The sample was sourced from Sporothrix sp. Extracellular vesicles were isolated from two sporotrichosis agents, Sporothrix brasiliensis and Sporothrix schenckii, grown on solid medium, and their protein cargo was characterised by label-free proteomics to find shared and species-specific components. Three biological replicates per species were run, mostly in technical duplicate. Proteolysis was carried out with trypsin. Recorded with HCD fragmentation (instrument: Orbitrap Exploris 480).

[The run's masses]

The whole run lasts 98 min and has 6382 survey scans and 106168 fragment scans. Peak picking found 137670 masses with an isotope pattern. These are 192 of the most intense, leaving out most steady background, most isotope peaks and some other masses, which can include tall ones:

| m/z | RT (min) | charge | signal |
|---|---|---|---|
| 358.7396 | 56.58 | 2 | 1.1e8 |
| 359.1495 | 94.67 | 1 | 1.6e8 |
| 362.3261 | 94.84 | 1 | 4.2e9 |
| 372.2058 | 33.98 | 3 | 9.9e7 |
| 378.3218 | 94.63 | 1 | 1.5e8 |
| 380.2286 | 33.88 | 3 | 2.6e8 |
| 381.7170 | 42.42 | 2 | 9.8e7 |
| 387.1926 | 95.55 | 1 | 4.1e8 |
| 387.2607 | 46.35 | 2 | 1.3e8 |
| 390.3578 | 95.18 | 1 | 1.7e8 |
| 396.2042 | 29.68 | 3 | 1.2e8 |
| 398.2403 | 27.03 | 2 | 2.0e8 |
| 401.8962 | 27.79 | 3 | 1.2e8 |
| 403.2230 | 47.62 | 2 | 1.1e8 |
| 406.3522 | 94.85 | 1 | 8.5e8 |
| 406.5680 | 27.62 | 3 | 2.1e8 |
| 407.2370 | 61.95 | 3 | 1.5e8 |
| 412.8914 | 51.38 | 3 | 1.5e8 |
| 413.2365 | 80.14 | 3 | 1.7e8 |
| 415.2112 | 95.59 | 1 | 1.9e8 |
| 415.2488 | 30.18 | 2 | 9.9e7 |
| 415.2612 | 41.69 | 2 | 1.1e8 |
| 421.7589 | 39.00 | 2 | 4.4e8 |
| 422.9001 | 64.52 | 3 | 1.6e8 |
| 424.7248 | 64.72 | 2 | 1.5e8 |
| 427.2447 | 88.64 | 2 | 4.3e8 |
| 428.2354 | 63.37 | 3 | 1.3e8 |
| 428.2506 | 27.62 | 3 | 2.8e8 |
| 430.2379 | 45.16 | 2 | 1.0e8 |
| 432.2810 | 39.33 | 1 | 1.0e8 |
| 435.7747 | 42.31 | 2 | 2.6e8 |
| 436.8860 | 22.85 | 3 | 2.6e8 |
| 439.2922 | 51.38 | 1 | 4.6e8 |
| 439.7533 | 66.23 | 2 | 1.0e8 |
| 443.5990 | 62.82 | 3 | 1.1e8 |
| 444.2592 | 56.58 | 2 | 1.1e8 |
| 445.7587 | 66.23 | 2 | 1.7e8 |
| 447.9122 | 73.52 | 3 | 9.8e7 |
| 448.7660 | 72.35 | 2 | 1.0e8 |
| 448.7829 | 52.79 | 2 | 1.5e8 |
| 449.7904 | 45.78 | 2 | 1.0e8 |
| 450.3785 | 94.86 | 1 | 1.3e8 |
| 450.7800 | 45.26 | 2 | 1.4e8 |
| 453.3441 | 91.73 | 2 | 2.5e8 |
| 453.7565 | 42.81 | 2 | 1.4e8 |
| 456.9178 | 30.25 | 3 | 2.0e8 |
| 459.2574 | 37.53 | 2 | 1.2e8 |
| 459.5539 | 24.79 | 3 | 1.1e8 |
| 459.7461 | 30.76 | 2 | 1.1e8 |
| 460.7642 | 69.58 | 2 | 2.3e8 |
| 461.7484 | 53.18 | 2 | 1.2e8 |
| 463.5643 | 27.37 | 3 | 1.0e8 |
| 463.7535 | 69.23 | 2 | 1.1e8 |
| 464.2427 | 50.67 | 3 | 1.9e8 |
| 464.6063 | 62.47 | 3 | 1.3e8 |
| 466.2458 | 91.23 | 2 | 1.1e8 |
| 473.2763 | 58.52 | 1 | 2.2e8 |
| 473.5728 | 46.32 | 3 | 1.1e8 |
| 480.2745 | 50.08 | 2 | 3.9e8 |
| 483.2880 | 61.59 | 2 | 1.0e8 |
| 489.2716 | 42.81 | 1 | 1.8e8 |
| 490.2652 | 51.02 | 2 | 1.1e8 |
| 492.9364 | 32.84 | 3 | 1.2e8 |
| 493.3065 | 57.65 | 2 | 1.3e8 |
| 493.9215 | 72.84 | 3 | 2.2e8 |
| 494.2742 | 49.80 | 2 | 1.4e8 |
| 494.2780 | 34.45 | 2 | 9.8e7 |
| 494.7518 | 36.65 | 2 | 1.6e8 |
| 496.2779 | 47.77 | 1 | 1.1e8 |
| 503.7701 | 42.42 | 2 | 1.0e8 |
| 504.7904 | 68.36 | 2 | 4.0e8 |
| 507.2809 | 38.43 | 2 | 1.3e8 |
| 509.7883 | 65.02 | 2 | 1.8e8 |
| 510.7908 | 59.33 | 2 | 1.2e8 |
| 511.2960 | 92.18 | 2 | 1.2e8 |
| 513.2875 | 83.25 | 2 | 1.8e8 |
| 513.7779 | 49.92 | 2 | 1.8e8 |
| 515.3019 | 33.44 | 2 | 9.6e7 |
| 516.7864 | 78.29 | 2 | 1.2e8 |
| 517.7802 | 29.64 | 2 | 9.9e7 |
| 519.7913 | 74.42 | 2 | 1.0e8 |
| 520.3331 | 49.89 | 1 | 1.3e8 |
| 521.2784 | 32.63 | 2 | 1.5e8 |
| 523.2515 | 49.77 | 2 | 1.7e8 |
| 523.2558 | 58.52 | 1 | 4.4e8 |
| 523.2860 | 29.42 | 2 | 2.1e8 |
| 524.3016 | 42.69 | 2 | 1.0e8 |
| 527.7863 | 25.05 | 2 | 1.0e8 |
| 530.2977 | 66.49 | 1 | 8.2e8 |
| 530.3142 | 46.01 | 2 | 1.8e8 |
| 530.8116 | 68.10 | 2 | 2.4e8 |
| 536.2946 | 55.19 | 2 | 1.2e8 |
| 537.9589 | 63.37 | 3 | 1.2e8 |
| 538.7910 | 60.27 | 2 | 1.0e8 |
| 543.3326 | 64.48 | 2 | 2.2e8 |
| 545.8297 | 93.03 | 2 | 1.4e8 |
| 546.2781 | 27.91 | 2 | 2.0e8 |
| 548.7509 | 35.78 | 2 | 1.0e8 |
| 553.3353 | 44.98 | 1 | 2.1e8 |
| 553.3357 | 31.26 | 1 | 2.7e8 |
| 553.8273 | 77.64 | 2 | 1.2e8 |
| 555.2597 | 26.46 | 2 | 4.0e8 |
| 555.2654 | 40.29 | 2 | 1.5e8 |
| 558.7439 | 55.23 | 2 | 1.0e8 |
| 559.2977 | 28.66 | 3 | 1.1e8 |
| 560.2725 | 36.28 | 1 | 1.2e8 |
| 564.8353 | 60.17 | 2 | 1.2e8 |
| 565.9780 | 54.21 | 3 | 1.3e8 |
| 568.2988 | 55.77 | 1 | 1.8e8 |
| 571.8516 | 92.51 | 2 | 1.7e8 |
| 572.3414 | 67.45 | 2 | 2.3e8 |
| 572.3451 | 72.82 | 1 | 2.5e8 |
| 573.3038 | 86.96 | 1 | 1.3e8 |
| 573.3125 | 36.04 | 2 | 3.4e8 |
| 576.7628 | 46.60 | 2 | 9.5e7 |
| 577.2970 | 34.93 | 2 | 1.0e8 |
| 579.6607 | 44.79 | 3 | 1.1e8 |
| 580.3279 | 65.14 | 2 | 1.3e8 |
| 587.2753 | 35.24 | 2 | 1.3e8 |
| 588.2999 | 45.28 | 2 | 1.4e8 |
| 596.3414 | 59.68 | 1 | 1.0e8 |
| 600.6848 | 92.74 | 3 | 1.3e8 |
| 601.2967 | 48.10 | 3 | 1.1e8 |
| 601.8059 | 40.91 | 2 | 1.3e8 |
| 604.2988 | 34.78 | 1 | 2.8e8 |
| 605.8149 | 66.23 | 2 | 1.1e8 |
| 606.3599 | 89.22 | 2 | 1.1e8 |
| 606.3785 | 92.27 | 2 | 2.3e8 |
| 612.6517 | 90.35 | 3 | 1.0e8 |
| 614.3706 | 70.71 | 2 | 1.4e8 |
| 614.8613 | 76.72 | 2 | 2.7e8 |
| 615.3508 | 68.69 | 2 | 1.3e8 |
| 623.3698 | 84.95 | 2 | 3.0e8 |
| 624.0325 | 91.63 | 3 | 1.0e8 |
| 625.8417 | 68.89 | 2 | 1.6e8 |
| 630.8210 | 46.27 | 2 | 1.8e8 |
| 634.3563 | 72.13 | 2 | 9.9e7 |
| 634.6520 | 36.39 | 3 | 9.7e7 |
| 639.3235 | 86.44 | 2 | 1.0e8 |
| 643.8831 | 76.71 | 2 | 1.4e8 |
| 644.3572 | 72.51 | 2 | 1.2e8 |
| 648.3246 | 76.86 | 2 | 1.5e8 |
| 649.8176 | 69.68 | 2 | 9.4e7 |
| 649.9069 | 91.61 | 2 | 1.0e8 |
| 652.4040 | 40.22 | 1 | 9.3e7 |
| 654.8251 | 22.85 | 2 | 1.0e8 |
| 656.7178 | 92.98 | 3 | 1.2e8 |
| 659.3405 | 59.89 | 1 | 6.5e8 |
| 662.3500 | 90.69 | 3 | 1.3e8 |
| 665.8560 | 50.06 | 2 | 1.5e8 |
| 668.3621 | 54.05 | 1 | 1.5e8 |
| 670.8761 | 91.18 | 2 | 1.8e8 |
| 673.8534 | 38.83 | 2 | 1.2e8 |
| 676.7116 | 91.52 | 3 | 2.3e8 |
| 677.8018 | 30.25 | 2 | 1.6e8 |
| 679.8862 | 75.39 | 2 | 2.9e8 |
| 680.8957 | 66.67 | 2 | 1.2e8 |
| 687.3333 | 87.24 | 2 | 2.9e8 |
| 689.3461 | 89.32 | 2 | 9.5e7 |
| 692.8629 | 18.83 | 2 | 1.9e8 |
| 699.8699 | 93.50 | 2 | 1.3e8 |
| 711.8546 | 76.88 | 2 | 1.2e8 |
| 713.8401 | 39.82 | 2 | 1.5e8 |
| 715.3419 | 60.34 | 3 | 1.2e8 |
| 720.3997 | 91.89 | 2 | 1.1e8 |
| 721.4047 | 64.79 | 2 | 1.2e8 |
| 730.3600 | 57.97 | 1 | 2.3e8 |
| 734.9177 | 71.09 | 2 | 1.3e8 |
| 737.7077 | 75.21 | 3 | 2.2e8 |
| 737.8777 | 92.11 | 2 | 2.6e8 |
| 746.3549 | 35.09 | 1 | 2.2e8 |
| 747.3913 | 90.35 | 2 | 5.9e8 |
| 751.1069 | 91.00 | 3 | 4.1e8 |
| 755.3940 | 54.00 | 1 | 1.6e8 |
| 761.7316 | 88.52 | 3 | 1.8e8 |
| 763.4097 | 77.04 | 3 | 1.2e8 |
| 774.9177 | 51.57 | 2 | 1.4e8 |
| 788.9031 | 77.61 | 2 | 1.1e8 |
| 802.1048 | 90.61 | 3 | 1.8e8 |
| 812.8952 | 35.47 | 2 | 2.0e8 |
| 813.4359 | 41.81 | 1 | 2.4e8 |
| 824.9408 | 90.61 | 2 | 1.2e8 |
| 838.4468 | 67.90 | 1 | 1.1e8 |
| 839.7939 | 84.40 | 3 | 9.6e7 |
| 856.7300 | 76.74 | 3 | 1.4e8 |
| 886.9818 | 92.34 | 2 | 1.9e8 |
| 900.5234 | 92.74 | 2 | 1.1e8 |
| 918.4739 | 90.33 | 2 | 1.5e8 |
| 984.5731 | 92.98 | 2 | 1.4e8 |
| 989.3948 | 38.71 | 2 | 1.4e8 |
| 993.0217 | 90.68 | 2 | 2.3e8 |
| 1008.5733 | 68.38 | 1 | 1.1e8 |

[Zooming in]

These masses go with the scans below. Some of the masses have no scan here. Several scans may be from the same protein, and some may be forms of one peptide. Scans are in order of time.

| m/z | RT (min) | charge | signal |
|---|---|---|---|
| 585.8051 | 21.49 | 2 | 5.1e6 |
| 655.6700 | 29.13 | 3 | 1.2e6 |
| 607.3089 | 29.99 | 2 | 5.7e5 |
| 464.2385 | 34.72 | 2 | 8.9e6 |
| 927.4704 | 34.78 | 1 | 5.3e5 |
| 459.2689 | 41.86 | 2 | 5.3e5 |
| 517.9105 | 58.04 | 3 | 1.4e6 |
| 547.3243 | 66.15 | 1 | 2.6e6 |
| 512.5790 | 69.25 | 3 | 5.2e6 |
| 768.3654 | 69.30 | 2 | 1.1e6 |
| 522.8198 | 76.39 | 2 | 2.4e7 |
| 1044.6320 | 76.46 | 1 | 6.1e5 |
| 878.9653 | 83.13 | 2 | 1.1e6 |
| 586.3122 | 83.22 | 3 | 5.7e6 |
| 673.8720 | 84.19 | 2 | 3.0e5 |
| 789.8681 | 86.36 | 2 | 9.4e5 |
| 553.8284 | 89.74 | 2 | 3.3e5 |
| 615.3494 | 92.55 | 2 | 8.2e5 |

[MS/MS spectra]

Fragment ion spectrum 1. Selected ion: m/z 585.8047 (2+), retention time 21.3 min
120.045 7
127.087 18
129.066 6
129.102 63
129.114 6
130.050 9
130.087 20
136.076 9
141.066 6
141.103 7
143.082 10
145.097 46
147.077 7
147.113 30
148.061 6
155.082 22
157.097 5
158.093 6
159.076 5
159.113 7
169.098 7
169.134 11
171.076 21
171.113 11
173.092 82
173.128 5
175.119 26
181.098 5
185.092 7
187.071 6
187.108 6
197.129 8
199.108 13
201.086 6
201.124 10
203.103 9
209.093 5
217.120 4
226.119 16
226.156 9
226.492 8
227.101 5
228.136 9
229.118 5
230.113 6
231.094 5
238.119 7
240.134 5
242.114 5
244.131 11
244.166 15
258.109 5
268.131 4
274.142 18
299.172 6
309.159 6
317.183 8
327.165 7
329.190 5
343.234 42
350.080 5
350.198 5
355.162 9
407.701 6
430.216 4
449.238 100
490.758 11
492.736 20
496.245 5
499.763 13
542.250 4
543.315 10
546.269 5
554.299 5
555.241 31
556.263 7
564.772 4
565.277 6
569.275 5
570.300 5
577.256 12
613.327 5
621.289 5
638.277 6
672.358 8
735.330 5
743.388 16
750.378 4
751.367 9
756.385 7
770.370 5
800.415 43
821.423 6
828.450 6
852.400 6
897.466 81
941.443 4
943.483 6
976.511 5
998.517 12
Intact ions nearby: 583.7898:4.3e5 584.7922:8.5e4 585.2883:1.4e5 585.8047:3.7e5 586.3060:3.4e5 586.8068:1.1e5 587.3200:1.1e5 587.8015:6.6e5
Peptide call: TATPGAEAEPVK
Conf.: 0.99
What each peak is: y1 (147.113) | y3 (343.234) | y5 (543.315) | y6 (672.358) | y7 (743.388) | y8 (800.415) | y9 (897.466) | y9^2 (449.238) | y10 (998.517) | y10^2 (499.763) | b2 (173.092) | b3 (274.142) | y1-H2O (129.102) | y1-NH3 (130.087) | y10-H2O^2 (490.758) | b2-H2O (155.082) | a2 (145.097) | internal-GA (129.066) | internal-PV-CO (169.134) | internal-TP-CO (171.113) | internal-TP-H2O (181.098) | internal-PV (197.129) | internal-TP (199.108) | internal-AE (201.086) | internal-EP-H2O (209.093) | internal-PGA (226.119) | internal-EP (227.101) | internal-GAE (258.109) | internal-ATPG (327.165) | internal-PGAE (355.162) | internal-PGAEAE (555.241)

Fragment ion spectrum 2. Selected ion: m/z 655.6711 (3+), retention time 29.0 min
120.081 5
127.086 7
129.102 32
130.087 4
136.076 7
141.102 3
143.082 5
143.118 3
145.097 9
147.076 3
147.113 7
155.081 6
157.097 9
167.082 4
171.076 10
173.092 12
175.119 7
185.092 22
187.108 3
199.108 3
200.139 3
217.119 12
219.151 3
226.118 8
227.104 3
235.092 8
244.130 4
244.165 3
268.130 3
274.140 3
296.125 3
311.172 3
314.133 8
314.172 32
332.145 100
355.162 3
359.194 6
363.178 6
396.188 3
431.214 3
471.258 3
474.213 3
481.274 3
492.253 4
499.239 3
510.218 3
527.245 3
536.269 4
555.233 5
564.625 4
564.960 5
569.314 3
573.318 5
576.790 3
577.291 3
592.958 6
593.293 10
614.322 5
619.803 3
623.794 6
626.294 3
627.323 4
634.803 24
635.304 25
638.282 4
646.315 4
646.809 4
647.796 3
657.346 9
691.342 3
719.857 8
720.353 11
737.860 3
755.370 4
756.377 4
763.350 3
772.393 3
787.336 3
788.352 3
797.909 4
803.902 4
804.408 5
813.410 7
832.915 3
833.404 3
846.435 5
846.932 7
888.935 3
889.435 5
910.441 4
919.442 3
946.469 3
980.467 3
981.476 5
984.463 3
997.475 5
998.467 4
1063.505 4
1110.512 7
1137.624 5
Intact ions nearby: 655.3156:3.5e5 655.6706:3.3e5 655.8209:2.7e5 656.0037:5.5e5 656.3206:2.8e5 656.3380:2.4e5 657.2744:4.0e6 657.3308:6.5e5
Compared with scan 1, this peptide measures about 794.40 Da heavier. The peaks in common include scan 1's b2, b3 and y1. Moved by the same mass, divided by the ion's charge: scan 1's y3 to 1137.624 (y12 here), y9^2 to 846.435 (y18^2 here).
Peptide call: TATPGAEAEPVKGAAPASPDK
Conf.: 0.90
What each peak is: y1 (147.113) | y3 (359.194) | y6 (614.322) | y8 (756.377) | y9 (813.410) | y10^2 (471.258) | y12 (1137.624) | y12^2 (569.314) | y17^2 (797.909) | y18^2 (846.435) | y18^3 (564.625) | b2 (173.092) | b3 (274.140) | b12^2 (576.790) | b18^2 (803.902) | y1-H2O (129.102) | y1-NH3 (130.087) | y2-H2O (244.130) | b2-H2O (155.081) | a2 (145.097) | y18^3+i (564.960) | b12^2+i (577.291) | b18^2+i (804.408) | y18^2+i (846.932)

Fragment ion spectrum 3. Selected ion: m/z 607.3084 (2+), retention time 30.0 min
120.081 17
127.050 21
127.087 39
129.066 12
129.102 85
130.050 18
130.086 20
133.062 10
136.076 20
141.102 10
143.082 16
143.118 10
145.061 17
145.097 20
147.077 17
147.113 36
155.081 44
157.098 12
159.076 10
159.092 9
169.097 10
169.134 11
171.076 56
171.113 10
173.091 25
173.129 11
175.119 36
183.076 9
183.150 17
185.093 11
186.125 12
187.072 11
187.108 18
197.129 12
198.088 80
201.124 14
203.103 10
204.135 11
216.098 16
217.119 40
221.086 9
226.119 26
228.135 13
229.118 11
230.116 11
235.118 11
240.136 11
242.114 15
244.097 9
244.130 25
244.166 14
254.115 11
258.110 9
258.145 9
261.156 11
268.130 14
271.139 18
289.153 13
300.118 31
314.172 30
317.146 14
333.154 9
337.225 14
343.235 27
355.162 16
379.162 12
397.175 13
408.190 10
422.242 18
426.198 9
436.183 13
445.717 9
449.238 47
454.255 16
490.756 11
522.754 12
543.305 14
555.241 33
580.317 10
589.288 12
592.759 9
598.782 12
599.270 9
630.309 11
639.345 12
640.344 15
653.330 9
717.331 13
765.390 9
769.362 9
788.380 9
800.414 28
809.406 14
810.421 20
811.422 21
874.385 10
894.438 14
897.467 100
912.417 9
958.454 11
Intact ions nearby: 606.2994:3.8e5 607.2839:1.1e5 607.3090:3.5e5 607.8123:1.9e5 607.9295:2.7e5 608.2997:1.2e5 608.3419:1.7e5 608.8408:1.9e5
Compared with scan 1, this peptide measures about 43.01 Da heavier. Shared peaks include that scan's y1, y3, y8, y9 and y9^2. Moved by the same mass: that scan's b2 to 216.098, b3 to 317.146.
Peptide call: (+43.01)-TATPGAEAEPVK
Conf.: 0.90
What each peak is: y1 (147.113) | y3 (343.235) | y8 (800.414) | y9 (897.467) | y9^2 (449.238) | b1 (145.061) | b2 (216.098) | b3 (317.146) | y1-H2O (129.102) | y1-NH3 (130.086) | y10-H2O^2 (490.756) | b2-H2O (198.088) | a3 (289.153) | internal-PGA (226.119) | internal-GAE (258.110) | internal-PGAE (355.162) | internal-PGAEA (426.198) | internal-PGAEAE (555.241)

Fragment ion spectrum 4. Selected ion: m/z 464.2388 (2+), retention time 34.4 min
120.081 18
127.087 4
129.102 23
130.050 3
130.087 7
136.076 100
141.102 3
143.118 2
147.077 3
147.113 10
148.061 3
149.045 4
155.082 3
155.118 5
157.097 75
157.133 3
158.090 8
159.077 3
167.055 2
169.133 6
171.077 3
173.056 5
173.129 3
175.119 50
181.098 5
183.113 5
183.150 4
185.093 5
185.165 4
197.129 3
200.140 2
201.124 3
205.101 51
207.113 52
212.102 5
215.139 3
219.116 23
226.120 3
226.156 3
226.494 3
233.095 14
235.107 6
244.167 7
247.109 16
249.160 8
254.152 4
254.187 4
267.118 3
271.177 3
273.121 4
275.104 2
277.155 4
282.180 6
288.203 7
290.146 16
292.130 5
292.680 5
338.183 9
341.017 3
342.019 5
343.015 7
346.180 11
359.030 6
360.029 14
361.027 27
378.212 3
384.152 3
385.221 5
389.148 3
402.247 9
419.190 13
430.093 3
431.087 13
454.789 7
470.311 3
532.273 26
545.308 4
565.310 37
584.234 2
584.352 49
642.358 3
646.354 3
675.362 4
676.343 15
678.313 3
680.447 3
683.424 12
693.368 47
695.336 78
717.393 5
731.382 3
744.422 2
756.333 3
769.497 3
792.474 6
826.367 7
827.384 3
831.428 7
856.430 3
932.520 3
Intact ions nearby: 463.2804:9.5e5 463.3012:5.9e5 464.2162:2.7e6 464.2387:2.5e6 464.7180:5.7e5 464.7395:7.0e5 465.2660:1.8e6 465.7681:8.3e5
Peptide call: AYQYNLR
Conf.: 0.99
What each peak is: y1 (175.119) | y2 (288.203) | y3 (402.247) | y4 (565.310) | y5 (693.368) | y6 (856.430) | b2 (235.107) | y1-NH3 (158.090) | y2-NH3 (271.177) | y3-NH3 (385.221) | y5-NH3 (676.343) | a2 (207.113) | imm(Y) (136.076)

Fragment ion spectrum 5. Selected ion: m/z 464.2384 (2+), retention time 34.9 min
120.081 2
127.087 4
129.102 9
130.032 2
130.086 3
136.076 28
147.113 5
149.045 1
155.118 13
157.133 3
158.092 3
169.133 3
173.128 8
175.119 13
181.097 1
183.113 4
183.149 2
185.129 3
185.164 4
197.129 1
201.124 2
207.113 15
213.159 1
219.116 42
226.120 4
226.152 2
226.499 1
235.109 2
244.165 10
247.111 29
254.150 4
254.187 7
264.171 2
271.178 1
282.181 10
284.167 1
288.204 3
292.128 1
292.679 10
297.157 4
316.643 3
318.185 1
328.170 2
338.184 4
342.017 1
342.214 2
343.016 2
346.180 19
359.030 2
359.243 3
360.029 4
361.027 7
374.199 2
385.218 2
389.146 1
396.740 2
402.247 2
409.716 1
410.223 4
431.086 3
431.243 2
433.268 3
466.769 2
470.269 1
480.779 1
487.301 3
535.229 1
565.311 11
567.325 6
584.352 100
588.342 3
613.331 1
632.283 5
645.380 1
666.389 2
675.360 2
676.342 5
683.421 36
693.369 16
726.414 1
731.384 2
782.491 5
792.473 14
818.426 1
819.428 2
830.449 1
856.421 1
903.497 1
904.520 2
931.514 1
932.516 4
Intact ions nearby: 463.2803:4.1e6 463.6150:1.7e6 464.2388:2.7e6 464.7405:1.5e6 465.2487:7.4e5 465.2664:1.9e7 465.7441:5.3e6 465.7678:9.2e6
The same precursor as scan 4. The peaks in common include scan 4's b2, y1, y2, y3, y4 and y5.
Peptide call: AYQYNLR
Conf.: 0.99
What each peak is: y1 (175.119) | y2 (288.204) | y3 (402.247) | y4 (565.311) | y5 (693.369) | b2 (235.109) | y1-NH3 (158.092) | y2-NH3 (271.178) | y3-NH3 (385.218) | y5-NH3 (676.342) | a2 (207.113) | imm(Y) (136.076)

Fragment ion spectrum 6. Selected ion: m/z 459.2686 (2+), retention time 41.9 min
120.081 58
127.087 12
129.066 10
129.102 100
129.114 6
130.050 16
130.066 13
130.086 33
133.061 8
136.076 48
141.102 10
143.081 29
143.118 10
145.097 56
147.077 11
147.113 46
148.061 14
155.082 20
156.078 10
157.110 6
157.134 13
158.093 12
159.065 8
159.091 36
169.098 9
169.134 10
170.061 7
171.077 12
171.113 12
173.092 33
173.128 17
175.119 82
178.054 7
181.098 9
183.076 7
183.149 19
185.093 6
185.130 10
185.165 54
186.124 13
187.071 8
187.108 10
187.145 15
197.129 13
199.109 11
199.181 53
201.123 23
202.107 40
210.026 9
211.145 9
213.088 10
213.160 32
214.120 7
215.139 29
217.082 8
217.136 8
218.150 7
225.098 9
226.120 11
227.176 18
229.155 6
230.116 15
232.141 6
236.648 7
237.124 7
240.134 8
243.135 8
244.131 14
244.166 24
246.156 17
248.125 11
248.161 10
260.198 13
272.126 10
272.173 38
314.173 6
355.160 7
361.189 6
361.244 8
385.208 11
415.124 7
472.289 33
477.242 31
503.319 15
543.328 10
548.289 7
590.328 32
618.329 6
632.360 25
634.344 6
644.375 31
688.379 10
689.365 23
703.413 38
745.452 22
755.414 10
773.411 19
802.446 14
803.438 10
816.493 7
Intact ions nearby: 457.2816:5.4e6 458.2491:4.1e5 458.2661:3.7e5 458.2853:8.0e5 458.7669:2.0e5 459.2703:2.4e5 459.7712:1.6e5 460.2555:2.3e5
Peptide call: TALEAALTK
Conf.: 0.99
What each peak is: y1 (147.113) | y2 (248.161) | y3 (361.244) | y5 (503.319) | y6 (632.360) | y7 (745.452) | y8 (816.493) | b2 (173.092) | y1-H2O (129.102) | y1-NH3 (130.086) | b2-H2O (155.082) | a2 (145.097)

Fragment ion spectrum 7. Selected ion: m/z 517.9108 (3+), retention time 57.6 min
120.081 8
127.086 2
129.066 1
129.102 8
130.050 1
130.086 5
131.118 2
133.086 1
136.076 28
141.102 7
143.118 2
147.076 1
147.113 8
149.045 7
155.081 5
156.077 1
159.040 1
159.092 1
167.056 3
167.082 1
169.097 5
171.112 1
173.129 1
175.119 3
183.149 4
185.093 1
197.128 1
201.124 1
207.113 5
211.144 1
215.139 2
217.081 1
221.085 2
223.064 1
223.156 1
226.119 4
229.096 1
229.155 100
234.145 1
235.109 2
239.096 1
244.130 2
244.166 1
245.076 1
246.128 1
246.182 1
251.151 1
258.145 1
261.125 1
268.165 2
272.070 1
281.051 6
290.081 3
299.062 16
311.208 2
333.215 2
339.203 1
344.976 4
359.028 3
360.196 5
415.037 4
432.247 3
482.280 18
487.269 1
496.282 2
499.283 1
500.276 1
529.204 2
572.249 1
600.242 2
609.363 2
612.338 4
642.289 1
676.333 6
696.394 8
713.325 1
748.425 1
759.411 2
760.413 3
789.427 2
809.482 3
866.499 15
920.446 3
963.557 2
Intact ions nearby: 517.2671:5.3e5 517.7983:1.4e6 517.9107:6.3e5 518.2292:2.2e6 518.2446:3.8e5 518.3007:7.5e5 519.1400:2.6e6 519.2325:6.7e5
Peptide call: YADEFHIPM(+15.99)PTSK
Conf.: 0.99
What each peak is: y1 (147.113) | y2 (234.145) | y4 (432.247) | y6 (676.333) | y7 (789.427) | b2 (235.109) | y1-H2O (129.102) | y1-NH3 (130.086) | y3-H2O^2 (159.092) | y6-CH4SO (612.338) | a2 (207.113) | imm(F) (120.081) | imm(Y) (136.076)

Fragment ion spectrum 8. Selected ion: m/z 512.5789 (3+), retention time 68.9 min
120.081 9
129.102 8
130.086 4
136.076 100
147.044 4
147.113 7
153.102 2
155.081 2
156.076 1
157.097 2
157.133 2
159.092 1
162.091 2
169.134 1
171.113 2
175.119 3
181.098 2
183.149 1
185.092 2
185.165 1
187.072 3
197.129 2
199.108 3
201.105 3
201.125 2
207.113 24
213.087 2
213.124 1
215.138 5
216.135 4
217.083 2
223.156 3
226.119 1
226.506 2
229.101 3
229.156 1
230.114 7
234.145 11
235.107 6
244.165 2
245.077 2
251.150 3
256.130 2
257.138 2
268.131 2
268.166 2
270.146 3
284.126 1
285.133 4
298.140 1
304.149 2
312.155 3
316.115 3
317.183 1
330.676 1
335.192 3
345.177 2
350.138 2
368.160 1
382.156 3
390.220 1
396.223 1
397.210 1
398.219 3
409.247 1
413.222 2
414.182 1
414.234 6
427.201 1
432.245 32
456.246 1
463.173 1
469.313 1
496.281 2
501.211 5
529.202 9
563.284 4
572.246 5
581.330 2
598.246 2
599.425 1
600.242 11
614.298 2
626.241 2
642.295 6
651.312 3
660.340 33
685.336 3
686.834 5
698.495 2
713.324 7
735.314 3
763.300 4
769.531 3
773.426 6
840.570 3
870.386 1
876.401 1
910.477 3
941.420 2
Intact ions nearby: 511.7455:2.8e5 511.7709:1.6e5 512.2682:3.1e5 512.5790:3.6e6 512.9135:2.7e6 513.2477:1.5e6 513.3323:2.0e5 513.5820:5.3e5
Against scan 7, this peptide measures about 16.00 Da lighter. Recurring here: scan 7's b2, y1, y2 and y4. Shifted by that mass: scan 7's y6 to 660.340, y7 to 773.426.
Peptide call: YADEFHIPMPTSK
Conf.: 0.99
What each peak is: y1 (147.113) | y2 (234.145) | y3 (335.192) | y4 (432.245) | y5 (563.284) | y6 (660.340) | y6^2 (330.676) | y7 (773.426) | y8 (910.477) | y11^2 (651.312) | y12^2 (686.834) | b2 (235.107) | b3 (350.138) | b5 (626.241) | b6 (763.300) | b6^2 (382.156) | b7 (876.401) | y1-H2O (129.102) | y1-NH3 (130.086) | y2-H2O (216.135) | y3-H2O (317.183) | y3-H2O^2 (159.092) | y4-H2O (414.234) | a2 (207.113) | a6 (735.314) | internal-PT-CO (171.113) | internal-PT-H2O (181.098) | internal-AD (187.072) | internal-PT (199.108) | internal-PM-CO (201.105) | internal-DE-CO (217.083) | internal-HI-CO (223.156) | internal-PM (229.101) | internal-DE (245.077) | internal-HI (251.150) | internal-FH-CO (257.138) | internal-FH (285.133) | internal-ADE (316.115) | internal-FHI (398.219) | internal-PMPT (427.201) | internal-DEFH (529.202) | imm(F) (120.081) | imm(Y) (136.076)

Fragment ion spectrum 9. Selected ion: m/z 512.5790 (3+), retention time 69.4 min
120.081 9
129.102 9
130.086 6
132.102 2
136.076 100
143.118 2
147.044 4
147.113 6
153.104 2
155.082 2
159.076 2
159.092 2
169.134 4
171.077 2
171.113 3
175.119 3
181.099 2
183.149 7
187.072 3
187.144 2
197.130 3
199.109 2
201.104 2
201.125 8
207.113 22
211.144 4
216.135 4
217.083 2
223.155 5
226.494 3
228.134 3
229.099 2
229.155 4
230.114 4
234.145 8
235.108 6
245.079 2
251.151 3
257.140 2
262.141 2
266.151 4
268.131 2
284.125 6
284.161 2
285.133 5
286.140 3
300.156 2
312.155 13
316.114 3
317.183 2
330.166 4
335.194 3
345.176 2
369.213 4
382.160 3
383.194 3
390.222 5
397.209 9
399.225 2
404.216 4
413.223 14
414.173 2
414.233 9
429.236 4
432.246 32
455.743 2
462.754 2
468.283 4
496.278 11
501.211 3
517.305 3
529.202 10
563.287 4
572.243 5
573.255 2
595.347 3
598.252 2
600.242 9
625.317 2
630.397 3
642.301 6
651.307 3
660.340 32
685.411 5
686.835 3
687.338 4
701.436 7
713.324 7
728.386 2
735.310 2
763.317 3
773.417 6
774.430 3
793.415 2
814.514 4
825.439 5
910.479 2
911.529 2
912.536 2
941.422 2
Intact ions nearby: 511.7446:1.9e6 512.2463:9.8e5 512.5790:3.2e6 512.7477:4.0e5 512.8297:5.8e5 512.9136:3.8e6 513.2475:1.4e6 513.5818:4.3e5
The same precursor as scan 8. The peaks in common include scan 8's y3, y4, y5, y6, y7, y8, y11^2 and y12^2.
Peptide call: YADEFHIPMPTSK
Conf.: 0.99
What each peak is: y1 (147.113) | y2 (234.145) | y3 (335.194) | y4 (432.246) | y5 (563.287) | y6 (660.340) | y7 (773.417) | y8 (910.479) | y8^2 (455.743) | y11^2 (651.307) | y12^2 (686.835) | b2 (235.108) | b6 (763.317) | b6^2 (382.160) | y1-H2O (129.102) | y1-NH3 (130.086) | y2-H2O (216.135) | y3-H2O (317.183) | y3-H2O^2 (159.092) | y4-H2O (414.233) | y11-H2O^2 (642.301) | a2 (207.113) | a6 (735.310) | internal-AD-CO (159.076) | internal-PT-CO (171.113) | internal-PT-H2O (181.099) | internal-IP-CO (183.149) | internal-AD (187.072) | internal-PT (199.109) | internal-PM-CO (201.104) | internal-IP (211.144) | internal-DE-CO (217.083) | internal-HI-CO (223.155) | internal-PM (229.099) | internal-DE (245.079) | internal-HI (251.151) | internal-FH-CO (257.140) | internal-PTS-H2O (268.131) | internal-FH (285.133) | internal-PTS (286.140) | internal-ADE (316.114) | internal-DEFH (529.202) | imm(F) (120.081) | imm(Y) (136.076) | y12^2+i (687.338)

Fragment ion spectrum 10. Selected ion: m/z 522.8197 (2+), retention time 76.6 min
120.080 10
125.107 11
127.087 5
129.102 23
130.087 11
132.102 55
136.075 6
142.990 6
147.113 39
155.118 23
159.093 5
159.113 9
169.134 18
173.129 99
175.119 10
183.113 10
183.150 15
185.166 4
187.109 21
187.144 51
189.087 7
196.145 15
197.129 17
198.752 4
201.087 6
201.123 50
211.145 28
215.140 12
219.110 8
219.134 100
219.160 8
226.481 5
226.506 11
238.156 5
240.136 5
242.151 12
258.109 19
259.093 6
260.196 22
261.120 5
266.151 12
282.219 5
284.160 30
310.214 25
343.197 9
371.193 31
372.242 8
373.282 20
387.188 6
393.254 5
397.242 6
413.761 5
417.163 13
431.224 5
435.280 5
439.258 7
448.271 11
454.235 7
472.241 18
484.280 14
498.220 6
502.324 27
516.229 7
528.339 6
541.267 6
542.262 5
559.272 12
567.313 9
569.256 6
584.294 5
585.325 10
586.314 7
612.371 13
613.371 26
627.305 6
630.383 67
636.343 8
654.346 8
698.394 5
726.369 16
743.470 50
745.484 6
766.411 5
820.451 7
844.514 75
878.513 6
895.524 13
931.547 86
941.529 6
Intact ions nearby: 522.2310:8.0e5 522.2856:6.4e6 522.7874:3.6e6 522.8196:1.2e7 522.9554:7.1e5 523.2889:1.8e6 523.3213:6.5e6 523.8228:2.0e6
Peptide call: LSTIQELLK
Conf.: 0.99
What each peak is: y1 (147.113) | y2 (260.196) | y3 (373.282) | y4 (502.324) | y5 (630.383) | y6 (743.470) | y7 (844.514) | y8 (931.547) | b2 (201.123) | y1-H2O (129.102) | y1-NH3 (130.087) | y5-H2O (612.371) | b2-H2O (183.113) | b3-H2O (284.160) | b4-H2O (397.242) | b6-H2O (654.346) | a2 (173.129) | internal-TI-CO (187.144) | internal-ST (189.087) | internal-TI-H2O (197.129) | internal-TI (215.140) | internal-IQ (242.151) | internal-QE (258.109) | internal-TIQ (343.197) | internal-IQE (371.193) | internal-TIQE (472.241) | internal-IQEL (484.280)

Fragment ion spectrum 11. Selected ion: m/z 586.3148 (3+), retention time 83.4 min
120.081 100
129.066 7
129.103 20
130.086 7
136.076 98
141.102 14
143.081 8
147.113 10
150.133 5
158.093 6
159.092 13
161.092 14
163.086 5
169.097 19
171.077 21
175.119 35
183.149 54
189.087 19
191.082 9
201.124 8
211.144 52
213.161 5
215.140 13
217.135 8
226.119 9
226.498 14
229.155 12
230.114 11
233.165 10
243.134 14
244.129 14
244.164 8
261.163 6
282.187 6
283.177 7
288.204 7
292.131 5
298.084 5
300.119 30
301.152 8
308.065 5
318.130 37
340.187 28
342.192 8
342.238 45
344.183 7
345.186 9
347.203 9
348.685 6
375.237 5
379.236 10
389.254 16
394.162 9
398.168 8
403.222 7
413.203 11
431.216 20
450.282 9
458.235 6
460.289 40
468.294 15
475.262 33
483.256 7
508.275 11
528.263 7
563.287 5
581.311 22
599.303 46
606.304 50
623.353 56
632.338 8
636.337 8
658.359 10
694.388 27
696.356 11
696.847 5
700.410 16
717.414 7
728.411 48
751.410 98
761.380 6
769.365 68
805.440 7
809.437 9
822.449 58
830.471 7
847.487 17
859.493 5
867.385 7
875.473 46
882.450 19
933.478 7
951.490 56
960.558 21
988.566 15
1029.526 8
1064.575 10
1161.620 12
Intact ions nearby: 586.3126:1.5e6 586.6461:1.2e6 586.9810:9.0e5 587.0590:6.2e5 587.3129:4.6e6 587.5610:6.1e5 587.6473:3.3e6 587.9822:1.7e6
Peptide call: RPLTPYFLYMQTAR
Conf.: 0.99
What each peak is: y1 (175.119) | y3 (347.203) | y4 (475.262) | y5 (606.304) | y6 (769.365) | y7 (882.450) | y8 (1029.526) | b4 (468.294) | b5^2 (283.177) | b6 (728.411) | b7 (875.473) | b8 (988.566) | y1-NH3 (158.093) | y4-NH3 (458.235) | b4-H2O (450.282) | a6 (700.410) | a7 (847.487) | internal-QTA (301.152) | imm(F) (120.081) | imm(Y) (136.076)

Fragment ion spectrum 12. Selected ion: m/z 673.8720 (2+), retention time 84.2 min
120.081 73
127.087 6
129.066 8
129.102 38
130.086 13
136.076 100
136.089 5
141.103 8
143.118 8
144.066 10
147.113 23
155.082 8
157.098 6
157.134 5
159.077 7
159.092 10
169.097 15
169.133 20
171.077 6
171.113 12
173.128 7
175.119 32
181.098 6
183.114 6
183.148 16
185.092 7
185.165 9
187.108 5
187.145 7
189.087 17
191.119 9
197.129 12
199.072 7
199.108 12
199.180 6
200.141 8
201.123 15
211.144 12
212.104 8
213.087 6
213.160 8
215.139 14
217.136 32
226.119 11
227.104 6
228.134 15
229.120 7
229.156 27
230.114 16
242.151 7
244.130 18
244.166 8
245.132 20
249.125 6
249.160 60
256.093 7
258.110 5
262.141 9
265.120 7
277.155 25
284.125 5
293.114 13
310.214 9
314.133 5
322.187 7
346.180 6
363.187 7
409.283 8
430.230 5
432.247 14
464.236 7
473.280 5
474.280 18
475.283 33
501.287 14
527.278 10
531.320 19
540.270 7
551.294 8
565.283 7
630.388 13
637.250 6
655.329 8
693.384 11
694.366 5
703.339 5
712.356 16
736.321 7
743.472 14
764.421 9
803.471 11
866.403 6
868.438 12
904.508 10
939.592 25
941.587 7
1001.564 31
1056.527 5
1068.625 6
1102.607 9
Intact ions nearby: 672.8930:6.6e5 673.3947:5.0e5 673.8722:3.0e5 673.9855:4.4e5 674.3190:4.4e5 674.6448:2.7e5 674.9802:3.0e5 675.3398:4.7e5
Peptide call: MLTPTSSLDLLR
Conf.: 0.90
What each peak is: y1 (175.119) | y7 (803.471) | y8 (904.508) | y9 (1001.564) | y9^2 (501.287) | y10 (1102.607) | b2 (245.132) | b3 (346.180) | a2 (217.136)

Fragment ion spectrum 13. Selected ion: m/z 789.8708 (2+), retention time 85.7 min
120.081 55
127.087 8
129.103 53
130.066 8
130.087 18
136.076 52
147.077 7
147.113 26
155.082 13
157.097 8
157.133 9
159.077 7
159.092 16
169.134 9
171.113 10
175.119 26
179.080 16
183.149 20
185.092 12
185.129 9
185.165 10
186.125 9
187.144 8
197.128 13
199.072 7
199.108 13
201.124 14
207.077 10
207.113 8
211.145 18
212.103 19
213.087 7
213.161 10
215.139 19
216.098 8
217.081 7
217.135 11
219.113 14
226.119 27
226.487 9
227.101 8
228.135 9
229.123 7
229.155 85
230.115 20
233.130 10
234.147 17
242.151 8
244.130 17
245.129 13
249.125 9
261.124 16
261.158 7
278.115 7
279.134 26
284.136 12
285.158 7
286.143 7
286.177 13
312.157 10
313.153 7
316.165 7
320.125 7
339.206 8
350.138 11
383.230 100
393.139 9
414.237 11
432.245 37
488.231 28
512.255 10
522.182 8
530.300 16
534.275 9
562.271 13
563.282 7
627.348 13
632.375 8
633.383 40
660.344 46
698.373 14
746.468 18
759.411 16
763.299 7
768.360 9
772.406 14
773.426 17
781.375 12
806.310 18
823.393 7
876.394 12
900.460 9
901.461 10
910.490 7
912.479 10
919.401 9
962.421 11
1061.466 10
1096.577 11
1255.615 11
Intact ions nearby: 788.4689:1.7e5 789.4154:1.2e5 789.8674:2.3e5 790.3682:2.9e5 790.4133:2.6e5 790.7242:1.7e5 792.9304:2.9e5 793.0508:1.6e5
Relative to scan 9, the neutral mass is about 43.01 Da heavier. Recurring here: scan 9's y1, y2, y4, y5, y6, y7 and y8. Moved by the same mass: scan 9's b2 to 278.115, b6 to 806.310.
Peptide call: (+43.01)-YADEFHIPMPTSK
Conf.: 0.90
What each peak is: y1 (147.113) | y2 (234.147) | y4 (432.245) | y5 (563.282) | y6 (660.344) | y7 (773.426) | y8 (910.490) | b1 (207.077) | b2 (278.115) | b3 (393.139) | b4 (522.182) | b6 (806.310) | b7 (919.401) | y1-H2O (129.103) | y1-NH3 (130.087) | y4-H2O (414.237) | a1 (179.080) | imm(F) (120.081) | imm(Y) (136.076)

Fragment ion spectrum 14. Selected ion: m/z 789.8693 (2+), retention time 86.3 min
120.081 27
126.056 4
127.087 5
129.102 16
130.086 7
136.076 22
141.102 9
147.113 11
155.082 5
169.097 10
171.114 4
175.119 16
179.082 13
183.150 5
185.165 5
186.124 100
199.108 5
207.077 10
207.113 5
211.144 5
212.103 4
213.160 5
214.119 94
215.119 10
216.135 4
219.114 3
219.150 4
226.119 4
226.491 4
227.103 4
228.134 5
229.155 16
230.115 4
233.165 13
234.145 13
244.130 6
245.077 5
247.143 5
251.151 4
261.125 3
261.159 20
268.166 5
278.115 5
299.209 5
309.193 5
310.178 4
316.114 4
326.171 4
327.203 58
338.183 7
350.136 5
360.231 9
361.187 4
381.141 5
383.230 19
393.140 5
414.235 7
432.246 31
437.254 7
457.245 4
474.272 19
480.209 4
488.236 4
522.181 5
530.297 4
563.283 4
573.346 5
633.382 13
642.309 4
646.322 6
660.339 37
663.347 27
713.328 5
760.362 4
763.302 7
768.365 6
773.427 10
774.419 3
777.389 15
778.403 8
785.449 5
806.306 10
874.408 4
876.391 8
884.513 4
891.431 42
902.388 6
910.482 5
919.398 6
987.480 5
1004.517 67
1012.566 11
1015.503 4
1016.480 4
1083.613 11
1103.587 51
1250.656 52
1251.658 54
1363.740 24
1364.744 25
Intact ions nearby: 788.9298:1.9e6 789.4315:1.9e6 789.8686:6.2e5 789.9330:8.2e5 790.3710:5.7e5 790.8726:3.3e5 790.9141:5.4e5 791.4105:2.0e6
Same precursor as scan 13. Recurring here: scan 13's b7, y1, y2, y4, y5, y6, y7 and y8.
Peptide call: (+43.01)-YADEFHIPMPTSK
Conf.: 0.90
What each peak is: y1 (147.113) | y2 (234.145) | y4 (432.246) | y5 (563.283) | y6 (660.339) | y7 (773.427) | y8 (910.482) | b1 (207.077) | b2 (278.115) | b3 (393.140) | b4 (522.181) | b6 (806.306) | b7 (919.398) | y1-H2O (129.102) | y1-NH3 (130.086) | y2-H2O (216.135) | y4-H2O (414.235) | y11-H2O^2 (642.309) | a1 (179.082) | imm(F) (120.081) | imm(Y) (136.076)

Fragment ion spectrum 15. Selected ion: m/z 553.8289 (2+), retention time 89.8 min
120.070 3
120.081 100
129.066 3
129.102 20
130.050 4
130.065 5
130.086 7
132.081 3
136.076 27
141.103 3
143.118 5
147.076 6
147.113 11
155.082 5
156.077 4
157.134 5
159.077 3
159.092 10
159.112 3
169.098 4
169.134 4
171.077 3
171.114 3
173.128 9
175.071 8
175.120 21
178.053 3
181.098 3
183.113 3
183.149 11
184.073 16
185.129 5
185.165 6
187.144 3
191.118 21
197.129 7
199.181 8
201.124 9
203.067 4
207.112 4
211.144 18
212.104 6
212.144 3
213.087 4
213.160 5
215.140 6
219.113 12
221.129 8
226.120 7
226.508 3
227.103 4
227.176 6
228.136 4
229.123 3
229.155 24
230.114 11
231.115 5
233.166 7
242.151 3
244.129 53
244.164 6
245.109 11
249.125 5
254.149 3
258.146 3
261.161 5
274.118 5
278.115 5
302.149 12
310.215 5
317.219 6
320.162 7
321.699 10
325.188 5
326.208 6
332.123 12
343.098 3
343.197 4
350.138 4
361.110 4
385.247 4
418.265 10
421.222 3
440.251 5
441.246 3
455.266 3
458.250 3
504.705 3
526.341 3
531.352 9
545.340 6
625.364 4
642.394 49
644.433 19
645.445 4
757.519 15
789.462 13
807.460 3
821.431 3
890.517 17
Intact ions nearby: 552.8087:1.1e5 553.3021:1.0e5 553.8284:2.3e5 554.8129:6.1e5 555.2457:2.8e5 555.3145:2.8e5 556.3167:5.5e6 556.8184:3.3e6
Peptide call: DSFIILTGLK
Conf.: 0.99
What each peak is: y1 (147.113) | y3 (317.219) | y4 (418.265) | y5 (531.352) | y6 (644.433) | y7 (757.519) | b2 (203.067) | b3 (350.138) | y1-H2O (129.102) | y1-NH3 (130.086) | b3-H2O (332.123) | a2 (175.071) | internal-ILTG (385.247) | imm(F) (120.081)

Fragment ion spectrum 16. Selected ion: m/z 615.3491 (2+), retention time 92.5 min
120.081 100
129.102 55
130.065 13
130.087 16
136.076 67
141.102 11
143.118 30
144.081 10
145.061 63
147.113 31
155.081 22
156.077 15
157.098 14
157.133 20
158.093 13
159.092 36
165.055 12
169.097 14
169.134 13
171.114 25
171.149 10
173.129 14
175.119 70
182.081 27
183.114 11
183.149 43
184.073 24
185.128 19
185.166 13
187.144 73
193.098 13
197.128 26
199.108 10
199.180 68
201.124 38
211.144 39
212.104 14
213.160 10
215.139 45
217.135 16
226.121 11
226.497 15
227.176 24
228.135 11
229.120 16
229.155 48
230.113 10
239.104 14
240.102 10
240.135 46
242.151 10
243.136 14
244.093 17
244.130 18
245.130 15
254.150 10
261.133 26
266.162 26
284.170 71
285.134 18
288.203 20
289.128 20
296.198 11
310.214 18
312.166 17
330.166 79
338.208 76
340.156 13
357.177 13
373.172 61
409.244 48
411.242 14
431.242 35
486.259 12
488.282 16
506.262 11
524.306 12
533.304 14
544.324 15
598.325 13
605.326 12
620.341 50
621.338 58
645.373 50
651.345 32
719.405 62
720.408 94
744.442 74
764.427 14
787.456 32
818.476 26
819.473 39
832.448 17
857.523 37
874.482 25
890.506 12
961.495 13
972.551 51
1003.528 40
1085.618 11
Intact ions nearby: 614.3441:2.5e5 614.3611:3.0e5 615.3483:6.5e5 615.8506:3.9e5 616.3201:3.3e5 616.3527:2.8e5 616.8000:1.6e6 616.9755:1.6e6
Peptide call: (+43.01)-TLDIVTLFHK
Conf.: 0.90
What each peak is: y1 (147.113) | y2 (284.170) | y3 (431.242) | y4 (544.324) | y5 (645.373) | y6 (744.442) | y7 (857.523) | y8 (972.551) | b1 (145.061) | b3 (373.172) | b4 (486.259) | y1-H2O (129.102) | y1-NH3 (130.087) | y2-H2O (266.162) | b2-H2O (240.135) | imm(F) (120.081)

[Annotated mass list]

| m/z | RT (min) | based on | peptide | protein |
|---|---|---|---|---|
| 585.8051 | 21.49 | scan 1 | TATPGAEAEPVK | HMG box domain-containing protein (A0ABP0BRX7) |
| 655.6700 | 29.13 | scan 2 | TATPGAEAEPVKGAAPASPDK | HMG box domain-containing protein (A0ABP0BRX7) |
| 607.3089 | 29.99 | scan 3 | (+43.01)-TATPGAEAEPVK | HMG box domain-containing protein (A0ABP0BRX7) |
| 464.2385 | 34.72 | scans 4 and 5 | AYQYNLR | HMG box domain-containing protein (A0ABP0BRX7) |
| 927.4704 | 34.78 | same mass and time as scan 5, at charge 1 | AYQYNLR | HMG box domain-containing protein (A0ABP0BRX7) |
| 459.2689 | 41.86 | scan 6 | TALEAALTK | SRP54-type proteins GTP-binding domain-containing protein (A0ABP0CYM0) |
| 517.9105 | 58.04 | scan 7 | YADEFHIPM(+15.99)PTSK | HMG box domain-containing protein (A0ABP0BRX7) |
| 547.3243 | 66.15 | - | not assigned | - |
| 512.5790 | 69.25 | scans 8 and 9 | YADEFHIPMPTSK | HMG box domain-containing protein (A0ABP0BRX7) |
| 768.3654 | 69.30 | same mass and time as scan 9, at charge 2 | YADEFHIPMPTSK | HMG box domain-containing protein (A0ABP0BRX7) |
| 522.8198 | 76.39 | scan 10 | LSTIQELLK | HMG box domain-containing protein (A0ABP0BRX7) |
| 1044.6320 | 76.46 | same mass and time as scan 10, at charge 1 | LSTIQELLK | HMG box domain-containing protein (A0ABP0BRX7) |
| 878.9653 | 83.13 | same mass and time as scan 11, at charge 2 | RPLTPYFLYMQTAR | HMG box domain-containing protein (A0ABP0BRX7) |
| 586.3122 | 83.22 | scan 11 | RPLTPYFLYMQTAR | HMG box domain-containing protein (A0ABP0BRX7) |
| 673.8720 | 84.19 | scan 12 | MLTPTSSLDLLR | SRP54-type proteins GTP-binding domain-containing protein (A0ABP0CYM0) |
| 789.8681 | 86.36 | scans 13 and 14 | (+43.01)-YADEFHIPMPTSK | HMG box domain-containing protein (A0ABP0BRX7) |
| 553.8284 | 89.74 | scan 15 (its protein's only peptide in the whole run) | DSFIILTGLK | histone acetyltransferase (A0ABP0AM84) (rests on one peptide) |
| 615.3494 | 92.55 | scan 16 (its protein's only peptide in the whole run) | (+43.01)-TLDIVTLFHK | Duf1687 domain containing protein (A0ABP0D3V9) (rests on one peptide) |

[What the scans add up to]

- Scans 1, 2, 3, 4, 5, 7, 8, 9, 10, 11, 13 and 14: 6 peptides of HMG box domain-containing protein (SEUCBS140593_004872, A0ABP0BRX7, Sporothrix eucalyptigena). These scans cover residues 38-46, 118-131, 169-175, 202-214 and 254-274 of its 285 residues.
- Scans 6 and 12: 2 peptides of SRP54-type proteins GTP-binding domain-containing protein (SEUCBS140593_009565, A0ABP0CYM0, Sporothrix eucalyptigena). These scans cover residues 431-451 of its 680 residues.